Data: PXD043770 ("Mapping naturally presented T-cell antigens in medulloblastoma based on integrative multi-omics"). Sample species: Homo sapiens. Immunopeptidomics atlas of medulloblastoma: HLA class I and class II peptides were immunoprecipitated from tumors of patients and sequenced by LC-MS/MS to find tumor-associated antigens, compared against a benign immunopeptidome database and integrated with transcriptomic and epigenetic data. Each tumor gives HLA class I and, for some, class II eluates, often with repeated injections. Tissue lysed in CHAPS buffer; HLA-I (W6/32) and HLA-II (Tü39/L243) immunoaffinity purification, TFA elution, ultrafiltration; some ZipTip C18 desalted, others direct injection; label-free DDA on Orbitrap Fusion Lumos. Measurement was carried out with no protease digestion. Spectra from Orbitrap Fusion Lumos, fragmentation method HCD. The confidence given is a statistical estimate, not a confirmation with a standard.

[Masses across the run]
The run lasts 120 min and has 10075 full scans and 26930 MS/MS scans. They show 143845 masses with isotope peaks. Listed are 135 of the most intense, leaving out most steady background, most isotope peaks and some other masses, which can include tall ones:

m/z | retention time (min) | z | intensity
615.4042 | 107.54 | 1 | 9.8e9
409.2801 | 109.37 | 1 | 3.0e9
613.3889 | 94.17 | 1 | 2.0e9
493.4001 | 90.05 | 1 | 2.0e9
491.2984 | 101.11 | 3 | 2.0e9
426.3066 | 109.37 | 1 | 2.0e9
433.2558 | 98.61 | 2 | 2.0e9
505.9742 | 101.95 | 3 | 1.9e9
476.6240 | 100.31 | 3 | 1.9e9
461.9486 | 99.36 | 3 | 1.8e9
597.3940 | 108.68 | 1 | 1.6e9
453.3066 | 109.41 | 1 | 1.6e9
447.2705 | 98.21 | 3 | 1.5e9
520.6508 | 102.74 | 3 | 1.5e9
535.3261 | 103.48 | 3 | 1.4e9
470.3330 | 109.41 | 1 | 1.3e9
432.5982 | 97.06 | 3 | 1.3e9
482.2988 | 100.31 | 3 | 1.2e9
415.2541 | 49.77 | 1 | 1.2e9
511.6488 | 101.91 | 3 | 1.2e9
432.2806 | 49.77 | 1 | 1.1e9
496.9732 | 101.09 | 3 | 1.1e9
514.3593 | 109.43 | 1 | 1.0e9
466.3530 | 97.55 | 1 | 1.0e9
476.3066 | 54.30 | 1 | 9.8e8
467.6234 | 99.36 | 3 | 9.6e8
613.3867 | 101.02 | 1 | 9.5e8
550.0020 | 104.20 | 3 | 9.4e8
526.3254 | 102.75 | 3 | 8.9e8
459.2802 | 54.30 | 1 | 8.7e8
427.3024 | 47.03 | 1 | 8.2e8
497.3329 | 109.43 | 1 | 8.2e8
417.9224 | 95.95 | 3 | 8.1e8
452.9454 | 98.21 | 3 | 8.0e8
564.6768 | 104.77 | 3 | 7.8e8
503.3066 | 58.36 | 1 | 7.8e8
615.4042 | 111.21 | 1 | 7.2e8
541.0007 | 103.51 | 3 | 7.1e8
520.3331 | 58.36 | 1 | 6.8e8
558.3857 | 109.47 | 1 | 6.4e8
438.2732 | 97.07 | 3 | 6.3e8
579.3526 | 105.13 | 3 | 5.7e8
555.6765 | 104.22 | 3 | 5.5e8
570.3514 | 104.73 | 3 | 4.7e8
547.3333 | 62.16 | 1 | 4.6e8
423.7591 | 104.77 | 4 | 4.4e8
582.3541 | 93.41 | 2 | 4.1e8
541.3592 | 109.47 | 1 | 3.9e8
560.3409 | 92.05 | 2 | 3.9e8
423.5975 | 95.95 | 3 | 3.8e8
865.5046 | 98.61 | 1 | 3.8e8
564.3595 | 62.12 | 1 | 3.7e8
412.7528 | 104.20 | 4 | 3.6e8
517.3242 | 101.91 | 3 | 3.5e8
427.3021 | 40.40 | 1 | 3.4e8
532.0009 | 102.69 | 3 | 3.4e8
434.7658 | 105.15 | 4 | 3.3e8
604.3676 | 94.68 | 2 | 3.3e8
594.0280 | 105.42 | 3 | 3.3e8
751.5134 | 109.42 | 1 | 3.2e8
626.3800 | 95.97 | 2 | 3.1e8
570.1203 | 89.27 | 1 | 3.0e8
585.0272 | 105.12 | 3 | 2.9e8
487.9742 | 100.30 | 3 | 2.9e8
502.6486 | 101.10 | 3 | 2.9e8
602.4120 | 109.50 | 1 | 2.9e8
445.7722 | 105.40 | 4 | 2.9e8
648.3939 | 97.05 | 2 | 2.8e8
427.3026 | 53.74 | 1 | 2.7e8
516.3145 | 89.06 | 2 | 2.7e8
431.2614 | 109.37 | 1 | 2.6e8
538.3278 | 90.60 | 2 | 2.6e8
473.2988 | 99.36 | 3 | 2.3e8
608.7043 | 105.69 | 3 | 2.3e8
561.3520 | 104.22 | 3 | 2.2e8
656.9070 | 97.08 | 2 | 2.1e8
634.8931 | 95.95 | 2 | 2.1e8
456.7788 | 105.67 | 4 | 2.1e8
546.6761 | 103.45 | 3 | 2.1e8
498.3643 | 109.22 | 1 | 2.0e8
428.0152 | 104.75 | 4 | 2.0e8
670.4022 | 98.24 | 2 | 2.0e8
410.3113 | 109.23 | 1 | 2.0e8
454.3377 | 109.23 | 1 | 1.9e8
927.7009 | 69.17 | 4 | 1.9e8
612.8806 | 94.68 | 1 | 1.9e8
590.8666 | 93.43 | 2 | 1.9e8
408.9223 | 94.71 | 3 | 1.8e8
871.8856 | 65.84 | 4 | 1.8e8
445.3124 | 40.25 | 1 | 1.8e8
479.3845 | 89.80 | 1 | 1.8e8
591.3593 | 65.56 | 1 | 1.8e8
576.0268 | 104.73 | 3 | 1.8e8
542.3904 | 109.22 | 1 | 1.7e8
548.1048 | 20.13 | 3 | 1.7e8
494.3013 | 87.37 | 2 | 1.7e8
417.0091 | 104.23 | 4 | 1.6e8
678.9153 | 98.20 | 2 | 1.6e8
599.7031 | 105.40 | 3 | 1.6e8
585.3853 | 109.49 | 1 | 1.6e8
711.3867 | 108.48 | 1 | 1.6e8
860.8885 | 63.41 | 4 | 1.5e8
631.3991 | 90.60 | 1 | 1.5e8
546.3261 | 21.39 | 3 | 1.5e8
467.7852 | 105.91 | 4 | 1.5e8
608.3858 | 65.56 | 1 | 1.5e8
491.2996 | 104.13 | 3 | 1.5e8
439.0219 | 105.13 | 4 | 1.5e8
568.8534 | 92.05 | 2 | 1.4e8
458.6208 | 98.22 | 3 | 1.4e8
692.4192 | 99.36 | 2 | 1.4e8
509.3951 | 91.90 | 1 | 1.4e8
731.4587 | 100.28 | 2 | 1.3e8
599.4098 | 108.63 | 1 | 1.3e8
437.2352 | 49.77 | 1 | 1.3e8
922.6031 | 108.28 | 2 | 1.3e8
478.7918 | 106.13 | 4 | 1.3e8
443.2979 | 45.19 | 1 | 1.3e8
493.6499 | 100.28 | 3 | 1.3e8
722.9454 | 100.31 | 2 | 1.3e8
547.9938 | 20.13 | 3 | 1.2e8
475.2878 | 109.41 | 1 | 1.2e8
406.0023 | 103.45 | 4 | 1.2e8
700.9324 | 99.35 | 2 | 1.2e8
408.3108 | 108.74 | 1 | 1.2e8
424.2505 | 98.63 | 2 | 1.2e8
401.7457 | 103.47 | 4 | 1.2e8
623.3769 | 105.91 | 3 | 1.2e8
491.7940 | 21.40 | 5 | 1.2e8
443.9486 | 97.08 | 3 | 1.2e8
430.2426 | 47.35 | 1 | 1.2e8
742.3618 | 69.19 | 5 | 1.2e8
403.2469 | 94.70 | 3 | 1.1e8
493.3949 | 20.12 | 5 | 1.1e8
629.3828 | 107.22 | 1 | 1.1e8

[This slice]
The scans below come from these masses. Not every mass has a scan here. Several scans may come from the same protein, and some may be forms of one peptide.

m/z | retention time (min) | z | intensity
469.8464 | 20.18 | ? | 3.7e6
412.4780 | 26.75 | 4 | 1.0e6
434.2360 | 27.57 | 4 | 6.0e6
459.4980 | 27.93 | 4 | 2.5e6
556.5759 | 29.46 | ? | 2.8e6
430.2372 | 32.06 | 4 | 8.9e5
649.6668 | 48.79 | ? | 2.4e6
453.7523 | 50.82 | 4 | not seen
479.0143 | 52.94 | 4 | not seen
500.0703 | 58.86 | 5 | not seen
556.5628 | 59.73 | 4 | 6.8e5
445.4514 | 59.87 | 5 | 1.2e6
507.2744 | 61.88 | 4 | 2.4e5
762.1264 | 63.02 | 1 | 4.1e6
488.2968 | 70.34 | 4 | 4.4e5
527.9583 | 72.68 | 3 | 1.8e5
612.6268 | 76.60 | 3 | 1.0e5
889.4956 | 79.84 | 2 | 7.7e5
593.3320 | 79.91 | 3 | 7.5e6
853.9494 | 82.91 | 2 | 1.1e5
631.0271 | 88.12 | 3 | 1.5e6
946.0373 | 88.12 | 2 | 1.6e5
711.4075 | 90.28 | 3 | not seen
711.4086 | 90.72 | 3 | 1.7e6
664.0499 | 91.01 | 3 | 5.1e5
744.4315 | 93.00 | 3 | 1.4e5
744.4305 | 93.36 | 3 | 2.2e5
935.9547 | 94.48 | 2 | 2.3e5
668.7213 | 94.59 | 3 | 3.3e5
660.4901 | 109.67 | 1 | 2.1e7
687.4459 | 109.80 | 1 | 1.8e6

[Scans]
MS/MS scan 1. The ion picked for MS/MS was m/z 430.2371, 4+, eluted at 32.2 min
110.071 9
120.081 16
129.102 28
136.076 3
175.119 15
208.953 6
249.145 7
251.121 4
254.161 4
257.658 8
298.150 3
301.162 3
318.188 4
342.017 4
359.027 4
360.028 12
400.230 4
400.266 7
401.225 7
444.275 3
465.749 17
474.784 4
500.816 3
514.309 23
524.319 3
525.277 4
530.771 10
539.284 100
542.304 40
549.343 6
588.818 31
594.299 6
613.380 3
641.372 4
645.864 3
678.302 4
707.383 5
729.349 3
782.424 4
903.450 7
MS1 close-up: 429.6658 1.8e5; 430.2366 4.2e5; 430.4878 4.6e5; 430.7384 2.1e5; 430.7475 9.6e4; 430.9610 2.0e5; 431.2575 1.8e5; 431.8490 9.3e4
Assignments: y1 +R = 175.119 | y3 +PK = 400.266 | y6++ +NRE = 400.230 | y7++ +M = 465.749 | y8++ +F = 539.284 | y9++ +V = 588.818 | b3 +SRG = 301.162 | b5 +QI = 542.304 | b6 +V = 641.372 | y6-NH3 = 782.424 | y8-NH3++ = 530.771 | b5-NH3 = 525.277 | a5 = 514.309 | a6 = 613.380 | imm. F = 120.081
Sequence: SRGQIVFMNREPKR (0.99)

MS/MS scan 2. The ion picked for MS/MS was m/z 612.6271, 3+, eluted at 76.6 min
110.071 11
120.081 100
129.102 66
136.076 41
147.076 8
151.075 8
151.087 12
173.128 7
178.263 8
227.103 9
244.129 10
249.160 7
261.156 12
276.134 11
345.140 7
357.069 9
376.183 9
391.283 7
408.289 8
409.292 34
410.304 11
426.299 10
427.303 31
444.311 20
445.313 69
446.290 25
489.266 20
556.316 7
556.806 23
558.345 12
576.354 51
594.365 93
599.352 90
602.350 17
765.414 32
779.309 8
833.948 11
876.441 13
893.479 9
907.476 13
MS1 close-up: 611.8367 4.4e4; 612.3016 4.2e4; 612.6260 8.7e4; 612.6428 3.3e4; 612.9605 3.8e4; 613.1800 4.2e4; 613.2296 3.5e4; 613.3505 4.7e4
Assignments: y2 +NK = 261.156 | y3 +D = 376.183 | y4 +I = 489.266 | y5 +I = 602.350 | y6 +Y = 765.414 | y7 +Q = 893.479 | y1-H2O = 129.102 | y2-NH3 = 244.129 | y7-NH3 = 876.441 | b8-NH3 = 779.309 | imm. F = 120.081 | imm. Y = 136.076
Sequence: NGGFM[+15.9949]TTAFQYIIDNK (0.90)

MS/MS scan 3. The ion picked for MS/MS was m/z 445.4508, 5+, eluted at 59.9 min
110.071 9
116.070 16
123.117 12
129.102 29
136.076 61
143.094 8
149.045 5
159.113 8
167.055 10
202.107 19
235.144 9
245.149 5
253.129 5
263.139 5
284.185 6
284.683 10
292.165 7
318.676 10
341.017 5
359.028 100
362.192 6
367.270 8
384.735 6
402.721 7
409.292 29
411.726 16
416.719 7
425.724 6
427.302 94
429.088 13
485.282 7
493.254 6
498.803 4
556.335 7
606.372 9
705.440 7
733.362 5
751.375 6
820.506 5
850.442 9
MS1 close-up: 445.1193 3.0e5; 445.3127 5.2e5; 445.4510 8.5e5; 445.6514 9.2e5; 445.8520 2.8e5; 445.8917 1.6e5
Assignments: y1 +P = 116.070 | y2 +H = 253.129 | y7 = 820.506 | y9++ +YK = 556.335 | b6 = 751.375 | b7 +V = 850.442 | b7++ = 425.724 | b6-H2O = 733.362 | b7-H2O++ = 416.719 | imm. H = 110.071 | imm. Y = 136.076
Sequence: RKESYSVYVYKVLKQVHP (0.90)

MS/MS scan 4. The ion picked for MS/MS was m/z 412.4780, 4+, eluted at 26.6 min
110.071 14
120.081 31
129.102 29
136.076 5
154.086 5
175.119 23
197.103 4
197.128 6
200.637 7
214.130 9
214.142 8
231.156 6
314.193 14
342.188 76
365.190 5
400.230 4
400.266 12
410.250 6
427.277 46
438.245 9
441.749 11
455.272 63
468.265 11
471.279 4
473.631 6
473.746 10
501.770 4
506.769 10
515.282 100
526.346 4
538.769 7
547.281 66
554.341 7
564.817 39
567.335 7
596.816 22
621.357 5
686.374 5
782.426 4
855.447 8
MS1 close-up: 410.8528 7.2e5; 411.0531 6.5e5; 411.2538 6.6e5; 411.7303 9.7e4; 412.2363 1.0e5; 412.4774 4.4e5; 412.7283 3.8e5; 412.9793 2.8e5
Relative to scan 1, this peptide measures about 71.04 Da lighter. Recurring here: scan 1's y1, y3 and y6++.
Assignments: y1 +R = 175.119 | y3 +PK = 400.266 | y3++ = 200.637 | y6++ +NRE = 400.230 | y7++ +M[+15.9949] = 473.746 | y8++ +F = 547.281 | y8+++ = 365.190 | y9++ +V = 596.816 | b2 +RG = 214.130 | b3 +Q = 342.188 | b4 +I = 455.272 | b5 +V = 554.341 | y6-NH3 = 782.426 | y7-CH4SO++ = 441.749 | y8-CH4SO++ = 515.282 | y8-NH3++ = 538.769 | y9-CH4SO++ = 564.817 | b2-NH3 = 197.103 | b4-NH3 = 438.245 | a3 = 314.193 | a4 = 427.277 | a5 = 526.346 | imm. F = 120.081
Sequence: RGQIVFM[+15.9949]NREPKR (0.99)

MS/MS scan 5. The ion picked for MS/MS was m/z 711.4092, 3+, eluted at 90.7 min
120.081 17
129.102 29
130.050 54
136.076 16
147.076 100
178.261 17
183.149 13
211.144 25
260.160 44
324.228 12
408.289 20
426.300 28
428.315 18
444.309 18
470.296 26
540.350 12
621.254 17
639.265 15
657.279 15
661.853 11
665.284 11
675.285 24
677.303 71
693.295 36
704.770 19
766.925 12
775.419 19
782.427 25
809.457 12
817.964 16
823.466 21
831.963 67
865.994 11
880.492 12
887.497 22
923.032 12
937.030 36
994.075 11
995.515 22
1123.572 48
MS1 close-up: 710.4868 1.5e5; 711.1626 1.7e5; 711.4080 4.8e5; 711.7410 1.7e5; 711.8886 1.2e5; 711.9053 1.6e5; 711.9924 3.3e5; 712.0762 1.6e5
Assignments: y1 +Q = 147.076 | y2 +I = 260.160 | y4 +PL = 470.296 | b9 = 995.515 | b10 +Q = 1123.572 | b12++ +KA = 661.853 | b15++ +IGA = 782.427 | b16++ +V = 831.963 | b17++ +P = 880.492 | b18++ +L = 937.030 | y1-NH3 = 130.050 | int. PL-CO = 183.149 | int. PL = 211.144 | int. PLI = 324.228
Sequence: GPVDEVRELQKAIGAVPLIQ (0.90)

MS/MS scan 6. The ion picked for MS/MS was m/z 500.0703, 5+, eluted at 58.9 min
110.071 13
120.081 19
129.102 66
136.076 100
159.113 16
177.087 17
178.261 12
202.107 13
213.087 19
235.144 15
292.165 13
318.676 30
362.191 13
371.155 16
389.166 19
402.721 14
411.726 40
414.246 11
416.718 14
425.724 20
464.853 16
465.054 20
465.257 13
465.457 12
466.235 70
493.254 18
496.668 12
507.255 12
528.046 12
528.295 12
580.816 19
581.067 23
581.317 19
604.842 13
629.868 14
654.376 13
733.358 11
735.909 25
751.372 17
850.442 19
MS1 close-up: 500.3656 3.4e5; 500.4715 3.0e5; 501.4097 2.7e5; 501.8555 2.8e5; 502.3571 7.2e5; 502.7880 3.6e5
Relative to scan 3, the neutral mass is about 273.10 Da heavier. Shared peaks include that scan's b6, b7 and b7++. Moved by the same mass: scan 3's y1 to 389.166 (y4 here).
Assignments: y2 +TG = 177.087 | y4 +PD = 389.166 | b3 +RKE = 414.246 | b6 +SYS = 751.372 | b7 +V = 850.442 | b7++ = 425.724 | b8++ +Y = 507.255 | y4-H2O = 371.155 | b6-H2O = 733.358 | b7-H2O++ = 416.718 | p-NH3^5 = 496.668 | imm. H = 110.071 | imm. Y = 136.076
Sequence: RKESYSVYVYKVLKQVHPDTG (0.90)

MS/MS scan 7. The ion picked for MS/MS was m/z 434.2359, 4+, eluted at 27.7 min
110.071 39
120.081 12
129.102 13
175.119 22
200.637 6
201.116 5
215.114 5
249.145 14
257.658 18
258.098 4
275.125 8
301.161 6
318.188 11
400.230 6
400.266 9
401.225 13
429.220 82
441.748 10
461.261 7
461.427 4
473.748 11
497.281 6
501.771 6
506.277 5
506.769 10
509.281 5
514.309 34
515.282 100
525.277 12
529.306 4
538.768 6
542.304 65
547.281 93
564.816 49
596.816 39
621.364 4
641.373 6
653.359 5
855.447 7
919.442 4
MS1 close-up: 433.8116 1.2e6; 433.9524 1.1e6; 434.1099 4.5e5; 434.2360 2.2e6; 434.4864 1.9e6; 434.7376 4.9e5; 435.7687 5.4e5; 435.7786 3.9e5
Compared with scan 1, the neutral mass is about 16.00 Da heavier. Shared peaks include scan 1's b3, b5, b6, y1, y3 and y6++. Shifted by that mass, divided by the ion's charge: scan 1's y7++ to 473.748, y8++ to 547.281, y9++ to 596.816.
Assignments: y1 +R = 175.119 | y3 +PK = 400.266 | y3++ = 200.637 | y4 +E = 529.306 | y6++ +NR = 400.230 | y7++ +M[+15.9949] = 473.748 | y8++ +F = 547.281 | y9++ +V = 596.816 | y10++ +I = 653.359 | b3 +SRG = 301.161 | b4 +Q = 429.220 | b4++ = 215.114 | b5 +I = 542.304 | b6 +V = 641.373 | y7-CH4SO++ = 441.748 | y8-CH4SO++ = 515.282 | y8-NH3++ = 538.768 | y9-CH4SO++ = 564.816 | b5-NH3 = 525.277 | a4 = 401.225 | a5 = 514.309 | imm. F = 120.081
Sequence: SRGQIVFM[+15.9949]NREPKR (0.99)

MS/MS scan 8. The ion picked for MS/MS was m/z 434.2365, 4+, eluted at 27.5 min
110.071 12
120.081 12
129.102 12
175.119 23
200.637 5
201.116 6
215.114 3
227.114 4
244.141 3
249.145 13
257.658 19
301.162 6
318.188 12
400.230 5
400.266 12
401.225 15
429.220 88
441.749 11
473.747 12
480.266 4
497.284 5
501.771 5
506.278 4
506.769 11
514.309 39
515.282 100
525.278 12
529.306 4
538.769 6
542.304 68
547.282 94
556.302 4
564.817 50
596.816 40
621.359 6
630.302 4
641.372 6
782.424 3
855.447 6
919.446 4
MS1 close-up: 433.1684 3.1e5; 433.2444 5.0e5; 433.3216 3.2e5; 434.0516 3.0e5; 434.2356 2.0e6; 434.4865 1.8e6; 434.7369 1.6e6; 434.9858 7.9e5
Same precursor as scan 7 and at about the same time. The peaks in common include that scan's y1, y3, y3++, y4, y6++, y7++, y8++ and y9++.
Assignments: y1 +R = 175.119 | y3 +PK = 400.266 | y3++ = 200.637 | y4 +E = 529.306 | y6++ +NR = 400.230 | y7++ +M[+15.9949] = 473.747 | y8++ +F = 547.282 | y9++ +V = 596.816 | b2 +SR = 244.141 | b3 +G = 301.162 | b4 +Q = 429.220 | b4++ = 215.114 | b5 +I = 542.304 | b6 +V = 641.372 | y6-NH3 = 782.424 | y7-CH4SO++ = 441.749 | y8-CH4SO++ = 515.282 | y8-NH3++ = 538.769 | y9-CH4SO++ = 564.817 | b2-NH3 = 227.114 | b5-NH3 = 525.278 | a4 = 401.225 | a5 = 514.309 | imm. F = 120.081
Sequence: SRGQIVFM[+15.9949]NREPKR (0.99)

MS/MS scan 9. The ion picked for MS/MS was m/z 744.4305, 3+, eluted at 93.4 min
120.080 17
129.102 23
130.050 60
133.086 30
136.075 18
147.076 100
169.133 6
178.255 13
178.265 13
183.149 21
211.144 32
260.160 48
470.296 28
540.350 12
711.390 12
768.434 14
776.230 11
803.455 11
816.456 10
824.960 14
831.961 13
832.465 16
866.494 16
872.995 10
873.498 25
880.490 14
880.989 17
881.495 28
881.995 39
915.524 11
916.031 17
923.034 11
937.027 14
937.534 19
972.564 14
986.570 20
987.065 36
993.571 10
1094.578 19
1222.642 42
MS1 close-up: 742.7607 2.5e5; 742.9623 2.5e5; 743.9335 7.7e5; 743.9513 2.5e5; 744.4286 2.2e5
Relative to scan 5, this peptide measures about 99.06 Da heavier. Recurring here: scan 5's y1, y2 and y4. Shifted by that mass, divided by the ion's charge: that scan's b9 to 1094.578 (b10 here), b10 to 1222.642 (b11 here), b12++ to 711.390 (b13++ here), b15++ to 831.961 (b16++ here), b16++ to 881.495 (b17++ here).
Assignments: y1 +Q = 147.076 | y2 +I = 260.160 | y4 +PL = 470.296 | b10 = 1094.578 | b11 +Q = 1222.642 | b13++ +KA = 711.390 | b16++ +IGA = 831.961 | b17++ +V = 881.495 | b19++ +PL = 986.570 | y1-NH3 = 130.050 | a2 = 129.102 | int. PL-CO = 183.149 | int. PL = 211.144 | b16++ 13C = 832.465 | b17++ 13C = 881.995 | b19++ 13C = 987.065
Sequence: VGPVDEVRELQKAIGAVPLIQ (0.90)

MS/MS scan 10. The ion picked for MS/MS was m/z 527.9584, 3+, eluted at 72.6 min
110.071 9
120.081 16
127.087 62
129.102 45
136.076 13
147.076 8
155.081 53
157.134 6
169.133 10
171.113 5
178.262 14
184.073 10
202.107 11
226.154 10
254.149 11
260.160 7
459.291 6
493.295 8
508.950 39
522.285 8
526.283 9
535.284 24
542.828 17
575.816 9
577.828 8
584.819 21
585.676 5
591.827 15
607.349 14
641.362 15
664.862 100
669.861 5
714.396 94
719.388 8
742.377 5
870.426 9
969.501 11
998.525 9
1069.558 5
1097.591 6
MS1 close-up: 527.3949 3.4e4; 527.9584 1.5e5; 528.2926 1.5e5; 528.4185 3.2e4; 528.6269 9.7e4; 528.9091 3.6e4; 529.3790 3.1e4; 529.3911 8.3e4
Assignments: y2 +GA = 147.076 | y3 +I = 260.160 | y5 +KA = 459.291 | y9++ = 493.295 | y10++ +V = 542.828 | y11++ +E = 607.349 | y12++ +D = 664.862 | y13++ +V = 714.396 | y14+++ +P = 508.950 | b2 +GP = 155.081 | b3 +V = 254.149 | a2 = 127.087 | a3 = 226.154 | p-NH3+++ = 522.285 | int. IG = 171.113
Sequence: GPVDEVRELQKAIGA (0.99)

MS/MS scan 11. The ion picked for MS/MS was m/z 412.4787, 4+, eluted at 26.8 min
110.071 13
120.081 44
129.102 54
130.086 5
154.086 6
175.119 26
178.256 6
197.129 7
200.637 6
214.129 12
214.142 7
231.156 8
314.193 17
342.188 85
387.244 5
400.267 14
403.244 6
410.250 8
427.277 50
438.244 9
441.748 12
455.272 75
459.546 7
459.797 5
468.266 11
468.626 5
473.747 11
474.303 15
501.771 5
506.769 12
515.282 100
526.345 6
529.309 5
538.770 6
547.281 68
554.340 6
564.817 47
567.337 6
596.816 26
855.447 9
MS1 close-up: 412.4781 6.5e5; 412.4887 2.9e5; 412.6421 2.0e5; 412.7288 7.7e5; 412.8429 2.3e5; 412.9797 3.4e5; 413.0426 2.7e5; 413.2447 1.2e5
The same precursor as scan 4 and at about the same time. Recurring here: that scan's b4, b5, y1, y3, y3++, y7++, y8++ and y9++.
Assignments: y1 +R = 175.119 | y3 +PK = 400.267 | y3++ = 200.637 | y4 +E = 529.309 | y7++ +M[+15.9949]NR = 473.747 | y8++ +F = 547.281 | y9++ +V = 596.816 | b2 +RG = 214.129 | b3 +Q = 342.188 | b4 +I = 455.272 | b5 +V = 554.340 | y7-CH4SO++ = 441.748 | y8-CH4SO++ = 515.282 | y8-NH3++ = 538.770 | y9-CH4SO++ = 564.817 | b4-NH3 = 438.244 | a3 = 314.193 | a4 = 427.277 | a5 = 526.345 | imm. F = 120.081
Sequence: RGQIVFM[+15.9949]NREPKR (0.99)

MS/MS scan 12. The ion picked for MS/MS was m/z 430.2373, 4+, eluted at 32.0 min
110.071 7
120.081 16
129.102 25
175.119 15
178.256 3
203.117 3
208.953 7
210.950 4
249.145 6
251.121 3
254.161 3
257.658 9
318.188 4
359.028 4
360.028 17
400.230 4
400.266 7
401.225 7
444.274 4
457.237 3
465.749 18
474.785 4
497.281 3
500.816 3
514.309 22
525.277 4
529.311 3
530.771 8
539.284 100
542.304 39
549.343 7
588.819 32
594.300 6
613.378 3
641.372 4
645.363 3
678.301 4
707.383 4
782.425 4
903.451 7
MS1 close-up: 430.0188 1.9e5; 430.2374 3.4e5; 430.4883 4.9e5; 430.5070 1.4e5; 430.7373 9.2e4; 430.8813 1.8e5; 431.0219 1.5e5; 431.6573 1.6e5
Same precursor as scan 1 and at about the same time. The peaks in common include scan 1's b5, b6, y1, y3, y6++, y7++, y8++ and y9++.
Assignments: y1 +R = 175.119 | y3 +PK = 400.266 | y4 +E = 529.311 | y6++ +NR = 400.230 | y7++ +M = 465.749 | y8++ +F = 539.284 | y9++ +V = 588.819 | y10++ +I = 645.363 | b5 = 542.304 | b6 +V = 641.372 | y6-NH3 = 782.425 | y7-NH3++ = 457.237 | y8-NH3++ = 530.771 | b5-NH3 = 525.277 | a5 = 514.309 | a6 = 613.378 | imm. F = 120.081
Sequence: SRGQIVFMNREPKR (0.99)

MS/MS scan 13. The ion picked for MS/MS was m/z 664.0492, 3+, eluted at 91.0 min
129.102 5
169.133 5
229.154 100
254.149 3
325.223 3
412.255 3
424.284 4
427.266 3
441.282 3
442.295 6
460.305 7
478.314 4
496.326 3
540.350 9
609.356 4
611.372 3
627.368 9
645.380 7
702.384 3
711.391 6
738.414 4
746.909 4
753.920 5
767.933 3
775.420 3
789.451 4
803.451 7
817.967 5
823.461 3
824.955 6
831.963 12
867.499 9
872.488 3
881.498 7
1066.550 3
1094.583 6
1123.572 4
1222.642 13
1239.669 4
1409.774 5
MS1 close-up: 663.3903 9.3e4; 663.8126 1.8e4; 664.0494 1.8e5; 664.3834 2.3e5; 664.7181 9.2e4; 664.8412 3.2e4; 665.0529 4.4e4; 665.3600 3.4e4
Relative to scan 9, this peptide measures about 241.14 Da lighter. The peaks in common include that scan's b10, b11, b13++, b16++ and b17++. Moved by the same mass: that scan's y4 to 229.154 (y2 here).
Assignments: y2 +PL = 229.154 | b3 +VGP = 254.149 | b10 = 1094.583 | b11 +Q = 1222.642 | b13++ +KA = 711.391 | b14++ +I = 767.933 | b16++ +GA = 831.963 | b17++ +V = 881.498 | b13-H2O++ = 702.384 | b17-H2O++ = 872.488 | a2 = 129.102 | int. LQKA = 441.282
Sequence: VGPVDEVRELQKAIGAVPL (0.90)

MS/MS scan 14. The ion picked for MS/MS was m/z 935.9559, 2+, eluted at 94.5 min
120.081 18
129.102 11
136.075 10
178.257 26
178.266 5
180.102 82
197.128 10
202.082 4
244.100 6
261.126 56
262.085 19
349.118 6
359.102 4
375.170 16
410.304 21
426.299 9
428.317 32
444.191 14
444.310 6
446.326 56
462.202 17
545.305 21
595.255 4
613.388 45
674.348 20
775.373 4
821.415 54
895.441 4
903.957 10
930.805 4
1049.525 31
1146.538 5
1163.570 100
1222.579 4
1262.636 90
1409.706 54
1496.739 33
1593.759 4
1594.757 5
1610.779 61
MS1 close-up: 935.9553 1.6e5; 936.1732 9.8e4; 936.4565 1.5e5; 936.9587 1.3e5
Assignments: y5 = 545.305 | y6 +E = 674.348 | y7 +F = 821.415 | y9 +DI = 1049.525 | y10 +N = 1163.570 | y11 +V = 1262.636 | y12 +F = 1409.706 | y13 +S = 1496.739 | y14 +N = 1610.779 | b2 +IM[+15.9949] = 261.126 | b3 +N = 375.170 | b4 +S = 462.202 | y10-NH3 = 1146.538 | y14-NH3 = 1593.759 | b2-CH4SO = 197.128 | b4-H2O = 444.191 | p-CH4SO++ = 903.957 | int. NS = 202.082 | int. M[+15.9949]N = 262.085 | int. M[+15.9949]NS = 349.118 | imm. F = 120.081 | y14-NH3 13C = 1594.757
Sequence: IM[+15.9949]NSFVNDIFERIAGE (0.99)

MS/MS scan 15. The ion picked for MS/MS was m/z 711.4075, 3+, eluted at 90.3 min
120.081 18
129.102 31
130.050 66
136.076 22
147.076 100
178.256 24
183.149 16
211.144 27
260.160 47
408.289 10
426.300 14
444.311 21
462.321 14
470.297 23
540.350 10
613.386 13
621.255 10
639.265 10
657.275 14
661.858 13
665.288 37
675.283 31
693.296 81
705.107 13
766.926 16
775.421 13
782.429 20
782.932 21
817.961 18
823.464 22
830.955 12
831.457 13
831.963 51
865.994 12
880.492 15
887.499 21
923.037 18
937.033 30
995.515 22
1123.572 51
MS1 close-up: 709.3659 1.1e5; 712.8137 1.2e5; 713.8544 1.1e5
The same precursor as scan 5 and at about the same time. Shared peaks include that scan's b12++, b15++, b16++, b17++, b18++, y1, y2 and y4.
Assignments: y1 +Q = 147.076 | y2 +I = 260.160 | y4 +PL = 470.297 | b9 = 995.515 | b10 +Q = 1123.572 | b12++ +KA = 661.858 | b15++ +IGA = 782.429 | b16++ +V = 831.963 | b17++ +P = 880.492 | b18++ +L = 937.033 | y1-NH3 = 130.050 | int. PL-CO = 183.149 | int. PL = 211.144 | b15++ 13C = 782.932
Sequence: GPVDEVRELQKAIGAVPLIQ (0.90)

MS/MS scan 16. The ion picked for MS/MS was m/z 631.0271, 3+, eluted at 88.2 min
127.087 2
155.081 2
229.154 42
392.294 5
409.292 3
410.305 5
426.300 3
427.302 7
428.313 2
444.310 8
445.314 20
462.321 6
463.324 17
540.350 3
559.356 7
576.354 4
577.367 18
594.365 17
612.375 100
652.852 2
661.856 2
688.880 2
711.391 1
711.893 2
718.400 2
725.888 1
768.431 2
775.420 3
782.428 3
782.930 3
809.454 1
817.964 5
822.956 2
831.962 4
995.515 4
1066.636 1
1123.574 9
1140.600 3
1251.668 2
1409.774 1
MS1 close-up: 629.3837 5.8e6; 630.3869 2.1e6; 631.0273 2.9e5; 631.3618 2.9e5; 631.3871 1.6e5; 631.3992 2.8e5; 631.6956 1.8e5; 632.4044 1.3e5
Against scan 13, this peptide measures about 99.07 Da lighter. Shared peaks include scan 13's y2. Shifted by that mass, divided by the ion's charge: scan 13's b3 to 155.081 (b2 here), b10 to 995.515 (b9 here), b11 to 1123.574 (b10 here), b13++ to 661.856 (b12++ here), b14++ to 718.400 (b13++ here).
Assignments: y2 +PL = 229.154 | b2 +GP = 155.081 | b9 = 995.515 | b10 +Q = 1123.574 | b11 +K = 1251.668 | b12++ +A = 661.856 | b13++ +I = 718.400 | b15++ +GA = 782.428 | b16++ +V = 831.962 | b12-H2O++ = 652.852 | b16-H2O++ = 822.956 | a2 = 127.087 | b15++ 13C = 782.930
Sequence: GPVDEVRELQKAIGAVPL (0.90)

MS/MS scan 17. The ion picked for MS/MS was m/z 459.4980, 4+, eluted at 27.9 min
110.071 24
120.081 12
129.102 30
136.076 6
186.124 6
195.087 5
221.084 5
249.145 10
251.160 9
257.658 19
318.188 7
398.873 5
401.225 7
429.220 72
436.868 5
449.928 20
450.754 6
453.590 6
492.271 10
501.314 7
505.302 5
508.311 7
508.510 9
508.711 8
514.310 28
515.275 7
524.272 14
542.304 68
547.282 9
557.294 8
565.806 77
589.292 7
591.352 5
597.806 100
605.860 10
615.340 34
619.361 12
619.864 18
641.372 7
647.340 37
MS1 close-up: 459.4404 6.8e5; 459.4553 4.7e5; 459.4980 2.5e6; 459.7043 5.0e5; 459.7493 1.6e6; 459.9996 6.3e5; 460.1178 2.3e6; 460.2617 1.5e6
Relative to scan 8, the neutral mass is about 101.05 Da heavier. Recurring here: that scan's b4, b5 and b6. Shifted by that mass, divided by the ion's charge: that scan's y3 to 501.314 (y4 here), y3++ to 251.160 (y4++ here), y6++ to 450.754 (y7++ here), y7++ to 524.272 (y8++ here), y8++ to 597.806 (y9++ here).
Assignments: y4 = 501.314 | y4++ = 251.160 | y7++ +NRE = 450.754 | y8++ +M[+15.9949] = 524.272 | y9++ +F = 597.806 | y9+++ = 398.873 | y10++ +V = 647.340 | b4 = 429.220 | b5 +I = 542.304 | b6 +V = 641.372 | y8-CH4SO++ = 492.271 | y9-CH4SO++ = 565.806 | y9-NH3++ = 589.292 | y10-CH4SO++ = 615.340 | a4 = 401.225 | a5 = 514.310 | imm. F = 120.081
Sequence: SRGQIVFM[+15.9949]NREPKRT (0.90)

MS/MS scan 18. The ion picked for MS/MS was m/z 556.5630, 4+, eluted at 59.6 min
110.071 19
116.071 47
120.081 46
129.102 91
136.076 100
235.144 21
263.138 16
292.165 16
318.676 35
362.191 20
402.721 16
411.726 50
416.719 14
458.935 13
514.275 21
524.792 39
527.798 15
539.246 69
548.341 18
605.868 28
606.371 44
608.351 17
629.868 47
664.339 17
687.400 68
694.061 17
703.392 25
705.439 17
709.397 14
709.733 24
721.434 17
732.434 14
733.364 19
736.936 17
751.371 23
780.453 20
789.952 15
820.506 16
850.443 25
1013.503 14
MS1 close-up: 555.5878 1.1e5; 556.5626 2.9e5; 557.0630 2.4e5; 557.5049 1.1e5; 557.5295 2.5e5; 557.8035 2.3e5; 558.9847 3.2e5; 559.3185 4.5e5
Same neutral mass as scan 3, in a different charge state and at about the same time. The peaks in common include that scan's b6, b7, y1 and y7.
Assignments: y1 +P = 116.071 | y5 = 608.351 | y6 +L = 721.434 | y7 +V = 820.506 | y10++ +VYK = 605.868 | y11++ +Y = 687.400 | y12++ +V = 736.936 | y13++ +S = 780.453 | b5 = 664.339 | b6 +S = 751.371 | b7 +V = 850.443 | b8 +Y = 1013.503 | b17+++ = 703.392 | b6-H2O = 733.364 | b7-H2O++ = 416.719 | int. VY-CO = 235.144 | int. VY = 263.138 | int. YK = 292.165 | imm. H = 110.071 | imm. Y = 136.076
Sequence: RKESYSVYVYKVLKQVHP (0.90)

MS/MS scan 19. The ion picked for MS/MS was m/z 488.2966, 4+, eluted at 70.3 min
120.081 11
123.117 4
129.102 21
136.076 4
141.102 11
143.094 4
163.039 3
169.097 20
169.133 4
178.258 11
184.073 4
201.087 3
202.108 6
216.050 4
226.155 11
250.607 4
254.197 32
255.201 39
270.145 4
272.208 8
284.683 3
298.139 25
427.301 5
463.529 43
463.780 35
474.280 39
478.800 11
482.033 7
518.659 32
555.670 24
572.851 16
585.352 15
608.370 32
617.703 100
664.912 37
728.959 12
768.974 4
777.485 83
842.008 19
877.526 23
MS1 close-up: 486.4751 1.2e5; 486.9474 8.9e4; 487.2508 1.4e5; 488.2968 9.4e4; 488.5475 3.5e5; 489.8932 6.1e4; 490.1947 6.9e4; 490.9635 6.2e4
Assignments: y10++ = 572.851 | y11++ +A = 608.370 | y12++ +L = 664.912 | y13++ +K = 728.959 | y14++ +P = 777.485 | y14+++ = 518.659 | y15++ +E = 842.008 | y16++ +A = 877.526 | y16+++ = 585.352 | y17+++ +P = 617.703 | y17++++ = 463.529 | y14-NH3++ = 768.974 | a2 = 169.133 | int. PA-CO = 141.102 | int. PA = 169.097 | int. AE = 201.087 | int. PK = 226.155 | int. PAE = 298.139 | imm. F = 120.081 | y17++++ 13C = 463.780
Sequence: VPAEPKLAFVIRIRGING (0.90)

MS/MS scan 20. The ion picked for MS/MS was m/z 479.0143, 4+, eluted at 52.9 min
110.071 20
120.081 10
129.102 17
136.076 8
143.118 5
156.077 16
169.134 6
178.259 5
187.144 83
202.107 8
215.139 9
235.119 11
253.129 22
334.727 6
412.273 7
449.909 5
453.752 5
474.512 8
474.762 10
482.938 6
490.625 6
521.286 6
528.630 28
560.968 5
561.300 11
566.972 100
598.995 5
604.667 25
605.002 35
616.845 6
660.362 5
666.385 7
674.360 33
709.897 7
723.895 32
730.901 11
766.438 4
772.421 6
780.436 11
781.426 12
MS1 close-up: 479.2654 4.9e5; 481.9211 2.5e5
Assignments: y1 +H = 156.077 | y2 +P = 253.129 | y13+++ = 528.630 | y14+++ +D = 566.972 | y15+++ +L = 604.667 | y15++++ = 453.752 | b2 +TL = 215.139 | b13++ = 781.426 | b13+++ = 521.286 | y2-H2O = 235.119 | b13-H2O++ = 772.421 | a2 = 187.144 | p-H2O++++ = 474.512 | p-NH3++++ = 474.762 | imm. H = 110.071 | y15+++ 13C = 605.002
Sequence: TLDHIRALDRLQEVPH (0.90)

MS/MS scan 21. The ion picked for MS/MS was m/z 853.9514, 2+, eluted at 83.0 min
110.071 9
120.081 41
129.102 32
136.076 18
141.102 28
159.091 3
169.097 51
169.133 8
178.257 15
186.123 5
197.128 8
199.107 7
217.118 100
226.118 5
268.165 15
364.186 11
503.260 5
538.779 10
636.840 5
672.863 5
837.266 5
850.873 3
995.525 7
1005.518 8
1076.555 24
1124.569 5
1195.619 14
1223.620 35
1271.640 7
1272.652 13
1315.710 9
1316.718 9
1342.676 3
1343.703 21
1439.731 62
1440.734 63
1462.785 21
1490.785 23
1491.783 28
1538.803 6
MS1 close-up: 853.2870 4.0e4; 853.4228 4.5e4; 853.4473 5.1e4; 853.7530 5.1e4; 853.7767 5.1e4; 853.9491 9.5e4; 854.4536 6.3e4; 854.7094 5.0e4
Assignments: y2 +PT = 217.118 | y3 +F = 364.186 | y9 = 995.525 | y10 +E = 1124.569 | y11 +F = 1271.640 | y12 +A = 1342.676 | y13 +P = 1439.731 | y14 +V = 1538.803 | b2 +AP = 169.097 | b3 +V = 268.165 | b12++ = 636.840 | b13 +A = 1343.703 | b14 +F = 1490.785 | y2-H2O = 199.107 | a2 = 141.102 | a13 = 1315.710 | a14 = 1462.785 | int. PV-CO = 169.133 | int. PV = 197.128 | imm. F = 120.081 | a13 13C = 1316.718 | y13 13C = 1440.734 | b14 13C = 1491.783
Sequence: APVPAFEGRSFLAFPT (0.99)

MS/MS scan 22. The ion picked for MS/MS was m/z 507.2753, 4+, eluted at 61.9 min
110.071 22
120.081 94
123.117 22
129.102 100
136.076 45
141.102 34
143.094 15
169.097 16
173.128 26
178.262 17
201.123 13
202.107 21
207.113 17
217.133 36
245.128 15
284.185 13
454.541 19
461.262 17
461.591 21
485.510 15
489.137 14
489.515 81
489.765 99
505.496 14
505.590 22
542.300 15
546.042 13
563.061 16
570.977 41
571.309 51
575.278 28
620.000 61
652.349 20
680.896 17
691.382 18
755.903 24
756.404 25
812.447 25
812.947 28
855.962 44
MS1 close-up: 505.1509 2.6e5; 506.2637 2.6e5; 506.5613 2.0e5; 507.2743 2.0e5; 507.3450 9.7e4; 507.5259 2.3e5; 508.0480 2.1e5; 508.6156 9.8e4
Assignments: y5 = 575.278 | y11++ = 691.382 | y11+++ = 461.262 | y12++ +E = 755.903 | y13++ +L = 812.447 | y14++ +S = 855.962 | y14+++ = 570.977 | y15+++ +F = 620.000 | y16+++ +P = 652.349 | y16++++ = 489.515 | b2 +AP = 169.097 | a2 = 141.102 | imm. F = 120.081 | imm. Y = 136.076 | y16++++ 13C = 489.765 | y14+++ 13C = 571.309 | y12++ 13C = 756.404 | y13++ 13C = 812.947
Sequence: APFSLEYRVFLKNEKGQ (0.90)

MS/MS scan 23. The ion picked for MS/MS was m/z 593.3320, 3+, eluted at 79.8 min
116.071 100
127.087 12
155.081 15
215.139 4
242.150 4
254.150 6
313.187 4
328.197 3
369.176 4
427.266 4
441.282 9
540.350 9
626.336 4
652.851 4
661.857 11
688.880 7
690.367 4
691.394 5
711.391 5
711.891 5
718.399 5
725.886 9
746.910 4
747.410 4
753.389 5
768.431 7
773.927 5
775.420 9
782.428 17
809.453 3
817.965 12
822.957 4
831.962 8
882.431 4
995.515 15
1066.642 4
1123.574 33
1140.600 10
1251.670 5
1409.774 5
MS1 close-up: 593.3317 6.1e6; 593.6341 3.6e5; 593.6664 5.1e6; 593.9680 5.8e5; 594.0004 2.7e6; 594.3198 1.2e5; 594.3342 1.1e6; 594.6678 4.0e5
Compared with scan 16, this peptide measures about 113.09 Da lighter. Shared peaks include scan 16's b2, b9, b10, b11, b12++, b13++, b15++ and b16++. Shifted by that mass: that scan's y2 to 116.071 (y1 here).
Assignments: y1 +P = 116.071 | y2 +V = 215.139 | b2 +GP = 155.081 | b3 +V = 254.150 | b4 +D = 369.176 | b7 +EVR = 753.389 | b8 +E = 882.431 | b9 +L = 995.515 | b10 +Q = 1123.574 | b11 +K = 1251.670 | b11++ = 626.336 | b12++ +A = 661.857 | b13++ +I = 718.399 | b14++ +G = 746.910 | b15++ +A = 782.428 | b16++ +V = 831.962 | b12-H2O++ = 652.851 | b16-H2O++ = 822.957 | a2 = 127.087 | int. LQ = 242.150 | int. AIGA = 313.187 | int. QKA = 328.197 | int. LQKA = 441.282 | b14++ 13C = 747.410
Sequence: GPVDEVRELQKAIGAVP (0.99)

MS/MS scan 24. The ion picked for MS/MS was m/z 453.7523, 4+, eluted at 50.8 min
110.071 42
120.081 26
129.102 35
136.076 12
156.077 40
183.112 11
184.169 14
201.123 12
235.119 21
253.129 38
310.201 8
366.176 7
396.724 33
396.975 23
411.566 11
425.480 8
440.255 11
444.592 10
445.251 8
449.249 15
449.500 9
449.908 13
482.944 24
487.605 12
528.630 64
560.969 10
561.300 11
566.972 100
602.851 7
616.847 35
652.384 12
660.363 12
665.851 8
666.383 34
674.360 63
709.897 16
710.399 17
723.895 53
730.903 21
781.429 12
Relative to scan 20, the neutral mass is about 101.05 Da lighter. Recurring here: scan 20's y1, y2, y13+++ and y14+++. Shifted by that mass, divided by the ion's charge: scan 20's b13++ to 730.903 (b12++ here), b13+++ to 487.605 (b12+++ here).
Assignments: y1 +H = 156.077 | y2 +P = 253.129 | y11+++ = 445.251 | y12+++ +I = 482.944 | y13+++ +H = 528.630 | y13++++ = 396.724 | y14+++ +D = 566.972 | y14++++ = 425.480 | b3 +LDH = 366.176 | b11++ = 666.383 | b11+++ = 444.592 | b12++ +E = 730.903 | b12+++ = 487.605 | y2-H2O = 235.119 | a2 = 201.123 | p-H2O++++ = 449.249 | p-NH3++++ = 449.500 | imm. H = 110.071 | y13++++ 13C = 396.975
Sequence: LDHIRALDRLQEVPH (0.99)

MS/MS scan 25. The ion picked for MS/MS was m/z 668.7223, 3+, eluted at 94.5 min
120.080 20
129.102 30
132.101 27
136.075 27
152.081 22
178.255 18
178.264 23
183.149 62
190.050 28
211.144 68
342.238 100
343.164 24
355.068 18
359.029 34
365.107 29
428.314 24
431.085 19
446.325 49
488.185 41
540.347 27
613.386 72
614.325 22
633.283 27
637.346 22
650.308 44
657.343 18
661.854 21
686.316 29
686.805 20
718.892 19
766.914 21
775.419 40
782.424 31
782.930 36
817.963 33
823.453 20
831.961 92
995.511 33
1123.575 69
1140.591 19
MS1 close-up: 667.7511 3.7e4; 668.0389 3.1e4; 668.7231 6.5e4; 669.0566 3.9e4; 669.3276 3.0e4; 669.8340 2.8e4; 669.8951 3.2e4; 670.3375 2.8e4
Relative to scan 16, the neutral mass is about 113.09 Da heavier. Recurring here: that scan's b9, b10, b12++, b15++ and b16++. Moved by the same mass: scan 16's y2 to 342.238 (y3 here).
Assignments: y1 +I = 132.101 | y3 +PL = 342.238 | b9 = 995.511 | b10 +Q = 1123.575 | b12++ +KA = 661.854 | b15++ +IGA = 782.424 | b16++ +V = 831.961 | b16-NH3++ = 823.453 | b15++ 13C = 782.930
Sequence: GPVDEVRELQKAIGAVPLI (0.90)

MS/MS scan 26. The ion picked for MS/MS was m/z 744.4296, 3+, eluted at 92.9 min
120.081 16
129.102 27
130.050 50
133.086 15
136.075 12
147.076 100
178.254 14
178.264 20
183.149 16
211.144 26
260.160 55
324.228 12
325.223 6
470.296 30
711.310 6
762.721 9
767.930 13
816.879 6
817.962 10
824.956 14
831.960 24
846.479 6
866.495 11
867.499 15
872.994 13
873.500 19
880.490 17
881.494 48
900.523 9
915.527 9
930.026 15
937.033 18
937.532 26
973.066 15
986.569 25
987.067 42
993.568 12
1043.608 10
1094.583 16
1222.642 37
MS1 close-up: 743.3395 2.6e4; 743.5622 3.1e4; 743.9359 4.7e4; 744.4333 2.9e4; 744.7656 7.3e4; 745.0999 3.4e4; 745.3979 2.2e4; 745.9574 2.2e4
The same precursor as scan 9. Shared peaks include that scan's b10, b11, b16++, b17++, b19++, y1, y2 and y4.
Assignments: y1 +Q = 147.076 | y2 +I = 260.160 | y4 +PL = 470.296 | b10 = 1094.583 | b11 +Q = 1222.642 | b14++ +KAI = 767.930 | b16++ +GA = 831.960 | b17++ +V = 881.494 | b18++ +P = 930.026 | b19++ +L = 986.569 | y1-NH3 = 130.050 | a2 = 129.102 | int. PL-CO = 183.149 | int. PL = 211.144 | int. PLI = 324.228 | b19++ 13C = 987.067
Sequence: VGPVDEVRELQKAIGAVPLIQ (0.90)

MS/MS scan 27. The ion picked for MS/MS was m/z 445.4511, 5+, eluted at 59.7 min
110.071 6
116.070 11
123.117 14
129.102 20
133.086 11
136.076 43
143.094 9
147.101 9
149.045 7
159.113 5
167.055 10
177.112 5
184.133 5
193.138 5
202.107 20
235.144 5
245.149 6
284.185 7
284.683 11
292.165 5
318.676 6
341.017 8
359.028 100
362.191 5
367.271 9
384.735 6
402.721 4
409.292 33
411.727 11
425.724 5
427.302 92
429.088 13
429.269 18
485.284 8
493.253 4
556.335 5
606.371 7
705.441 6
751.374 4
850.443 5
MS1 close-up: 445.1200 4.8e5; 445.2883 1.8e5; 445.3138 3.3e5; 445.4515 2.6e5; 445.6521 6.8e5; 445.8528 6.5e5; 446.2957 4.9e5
Same precursor as scan 3 and at about the same time. Recurring here: scan 3's b6, b7, b7++, y1 and y9++.
Assignments: y1 +P = 116.070 | y9++ = 556.335 | b6 = 751.374 | b7 +V = 850.443 | b7++ = 425.724 | imm. H = 110.071 | imm. Y = 136.076
Sequence: RKESYSVYVYKVLKQVHP (0.60)

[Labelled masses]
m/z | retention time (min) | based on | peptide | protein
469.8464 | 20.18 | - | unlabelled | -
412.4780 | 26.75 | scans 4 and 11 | RGQIVFM[+15.9949]NREPKR | C4A (or a close relative)
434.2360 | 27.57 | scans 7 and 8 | SRGQIVFM[+15.9949]NREPKR | C4A (or a close relative)
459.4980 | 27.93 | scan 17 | SRGQIVFM[+15.9949]NREPKRT | C4A (or a close relative)
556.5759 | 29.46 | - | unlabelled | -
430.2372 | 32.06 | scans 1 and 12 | SRGQIVFMNREPKR | C4A (or a close relative)
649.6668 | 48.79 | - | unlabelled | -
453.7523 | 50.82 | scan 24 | LDHIRALDRLQEVPH | PPP2CA (or a close relative)
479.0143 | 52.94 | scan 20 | TLDHIRALDRLQEVPH | PPP2CA (or a close relative)
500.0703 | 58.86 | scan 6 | RKESYSVYVYKVLKQVHPDTG | H2BC5 (or a close relative)
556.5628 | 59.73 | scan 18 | RKESYSVYVYKVLKQVHP | H2BC5 (or a close relative)
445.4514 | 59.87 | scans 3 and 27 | RKESYSVYVYKVLKQVHP | H2BC5 (or a close relative)
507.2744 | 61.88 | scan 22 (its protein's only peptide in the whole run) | APFSLEYRVFLKNEKGQ | PPA1 (rests on one peptide)
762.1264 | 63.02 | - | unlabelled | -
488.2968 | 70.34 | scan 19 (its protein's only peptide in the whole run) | VPAEPKLAFVIRIRGING | RPL7 (rests on one peptide)
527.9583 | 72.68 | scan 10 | GPVDEVRELQKAIGA | CTSD
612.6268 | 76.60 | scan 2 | NGGFM[+15.9949]TTAFQYIIDNK | CTSS
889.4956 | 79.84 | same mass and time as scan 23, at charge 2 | GPVDEVRELQKAIGAVP | CTSD
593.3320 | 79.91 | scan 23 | GPVDEVRELQKAIGAVP | CTSD
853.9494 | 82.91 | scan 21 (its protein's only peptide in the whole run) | APVPAFEGRSFLAFPT | AGRN (rests on one peptide)
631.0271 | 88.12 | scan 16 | GPVDEVRELQKAIGAVPL | CTSD
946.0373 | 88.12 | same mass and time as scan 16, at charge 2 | GPVDEVRELQKAIGAVPL | CTSD
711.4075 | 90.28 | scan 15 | GPVDEVRELQKAIGAVPLIQ | CTSD
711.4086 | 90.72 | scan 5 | GPVDEVRELQKAIGAVPLIQ | CTSD
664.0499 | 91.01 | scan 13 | VGPVDEVRELQKAIGAVPL | CTSD
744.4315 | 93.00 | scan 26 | VGPVDEVRELQKAIGAVPLIQ | CTSD
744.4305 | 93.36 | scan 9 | VGPVDEVRELQKAIGAVPLIQ | CTSD
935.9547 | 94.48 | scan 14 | IM[+15.9949]NSFVNDIFERIAGE | H2BC5 (or a close relative)
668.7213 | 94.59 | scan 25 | GPVDEVRELQKAIGAVPLI | CTSD
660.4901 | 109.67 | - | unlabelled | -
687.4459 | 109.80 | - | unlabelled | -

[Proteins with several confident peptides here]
- Scans 1, 4, 7, 8, 11, 12 and 17: 3 peptides of Complement C4-A (C4A, P0C0L4). These scans cover residues 511-525 of its 1744 residues. Each could also come from a close relative.
- Scans 3, 6, 14 and 18: 3 peptides of Histone H2B type 1-D (H2BC5, P58876). These scans cover residues 34-54 and 62-77 of its 126 residues. Each could also come from a close relative. Scan 27 may belong here too.
- Scans 5, 9, 10, 13, 15, 16, 23, 25 and 26: 7 peptides of Cathepsin D (CTSD, P07339). These scans cover residues 302-322 of its 412 residues.
- Scans 20 and 24: 2 peptides of Serine/threonine-protein phosphatase 2A catalytic subunit alpha isoform (PPP2CA, P67775). These scans cover residues 176-191 of its 309 residues. Each could also come from a close relative.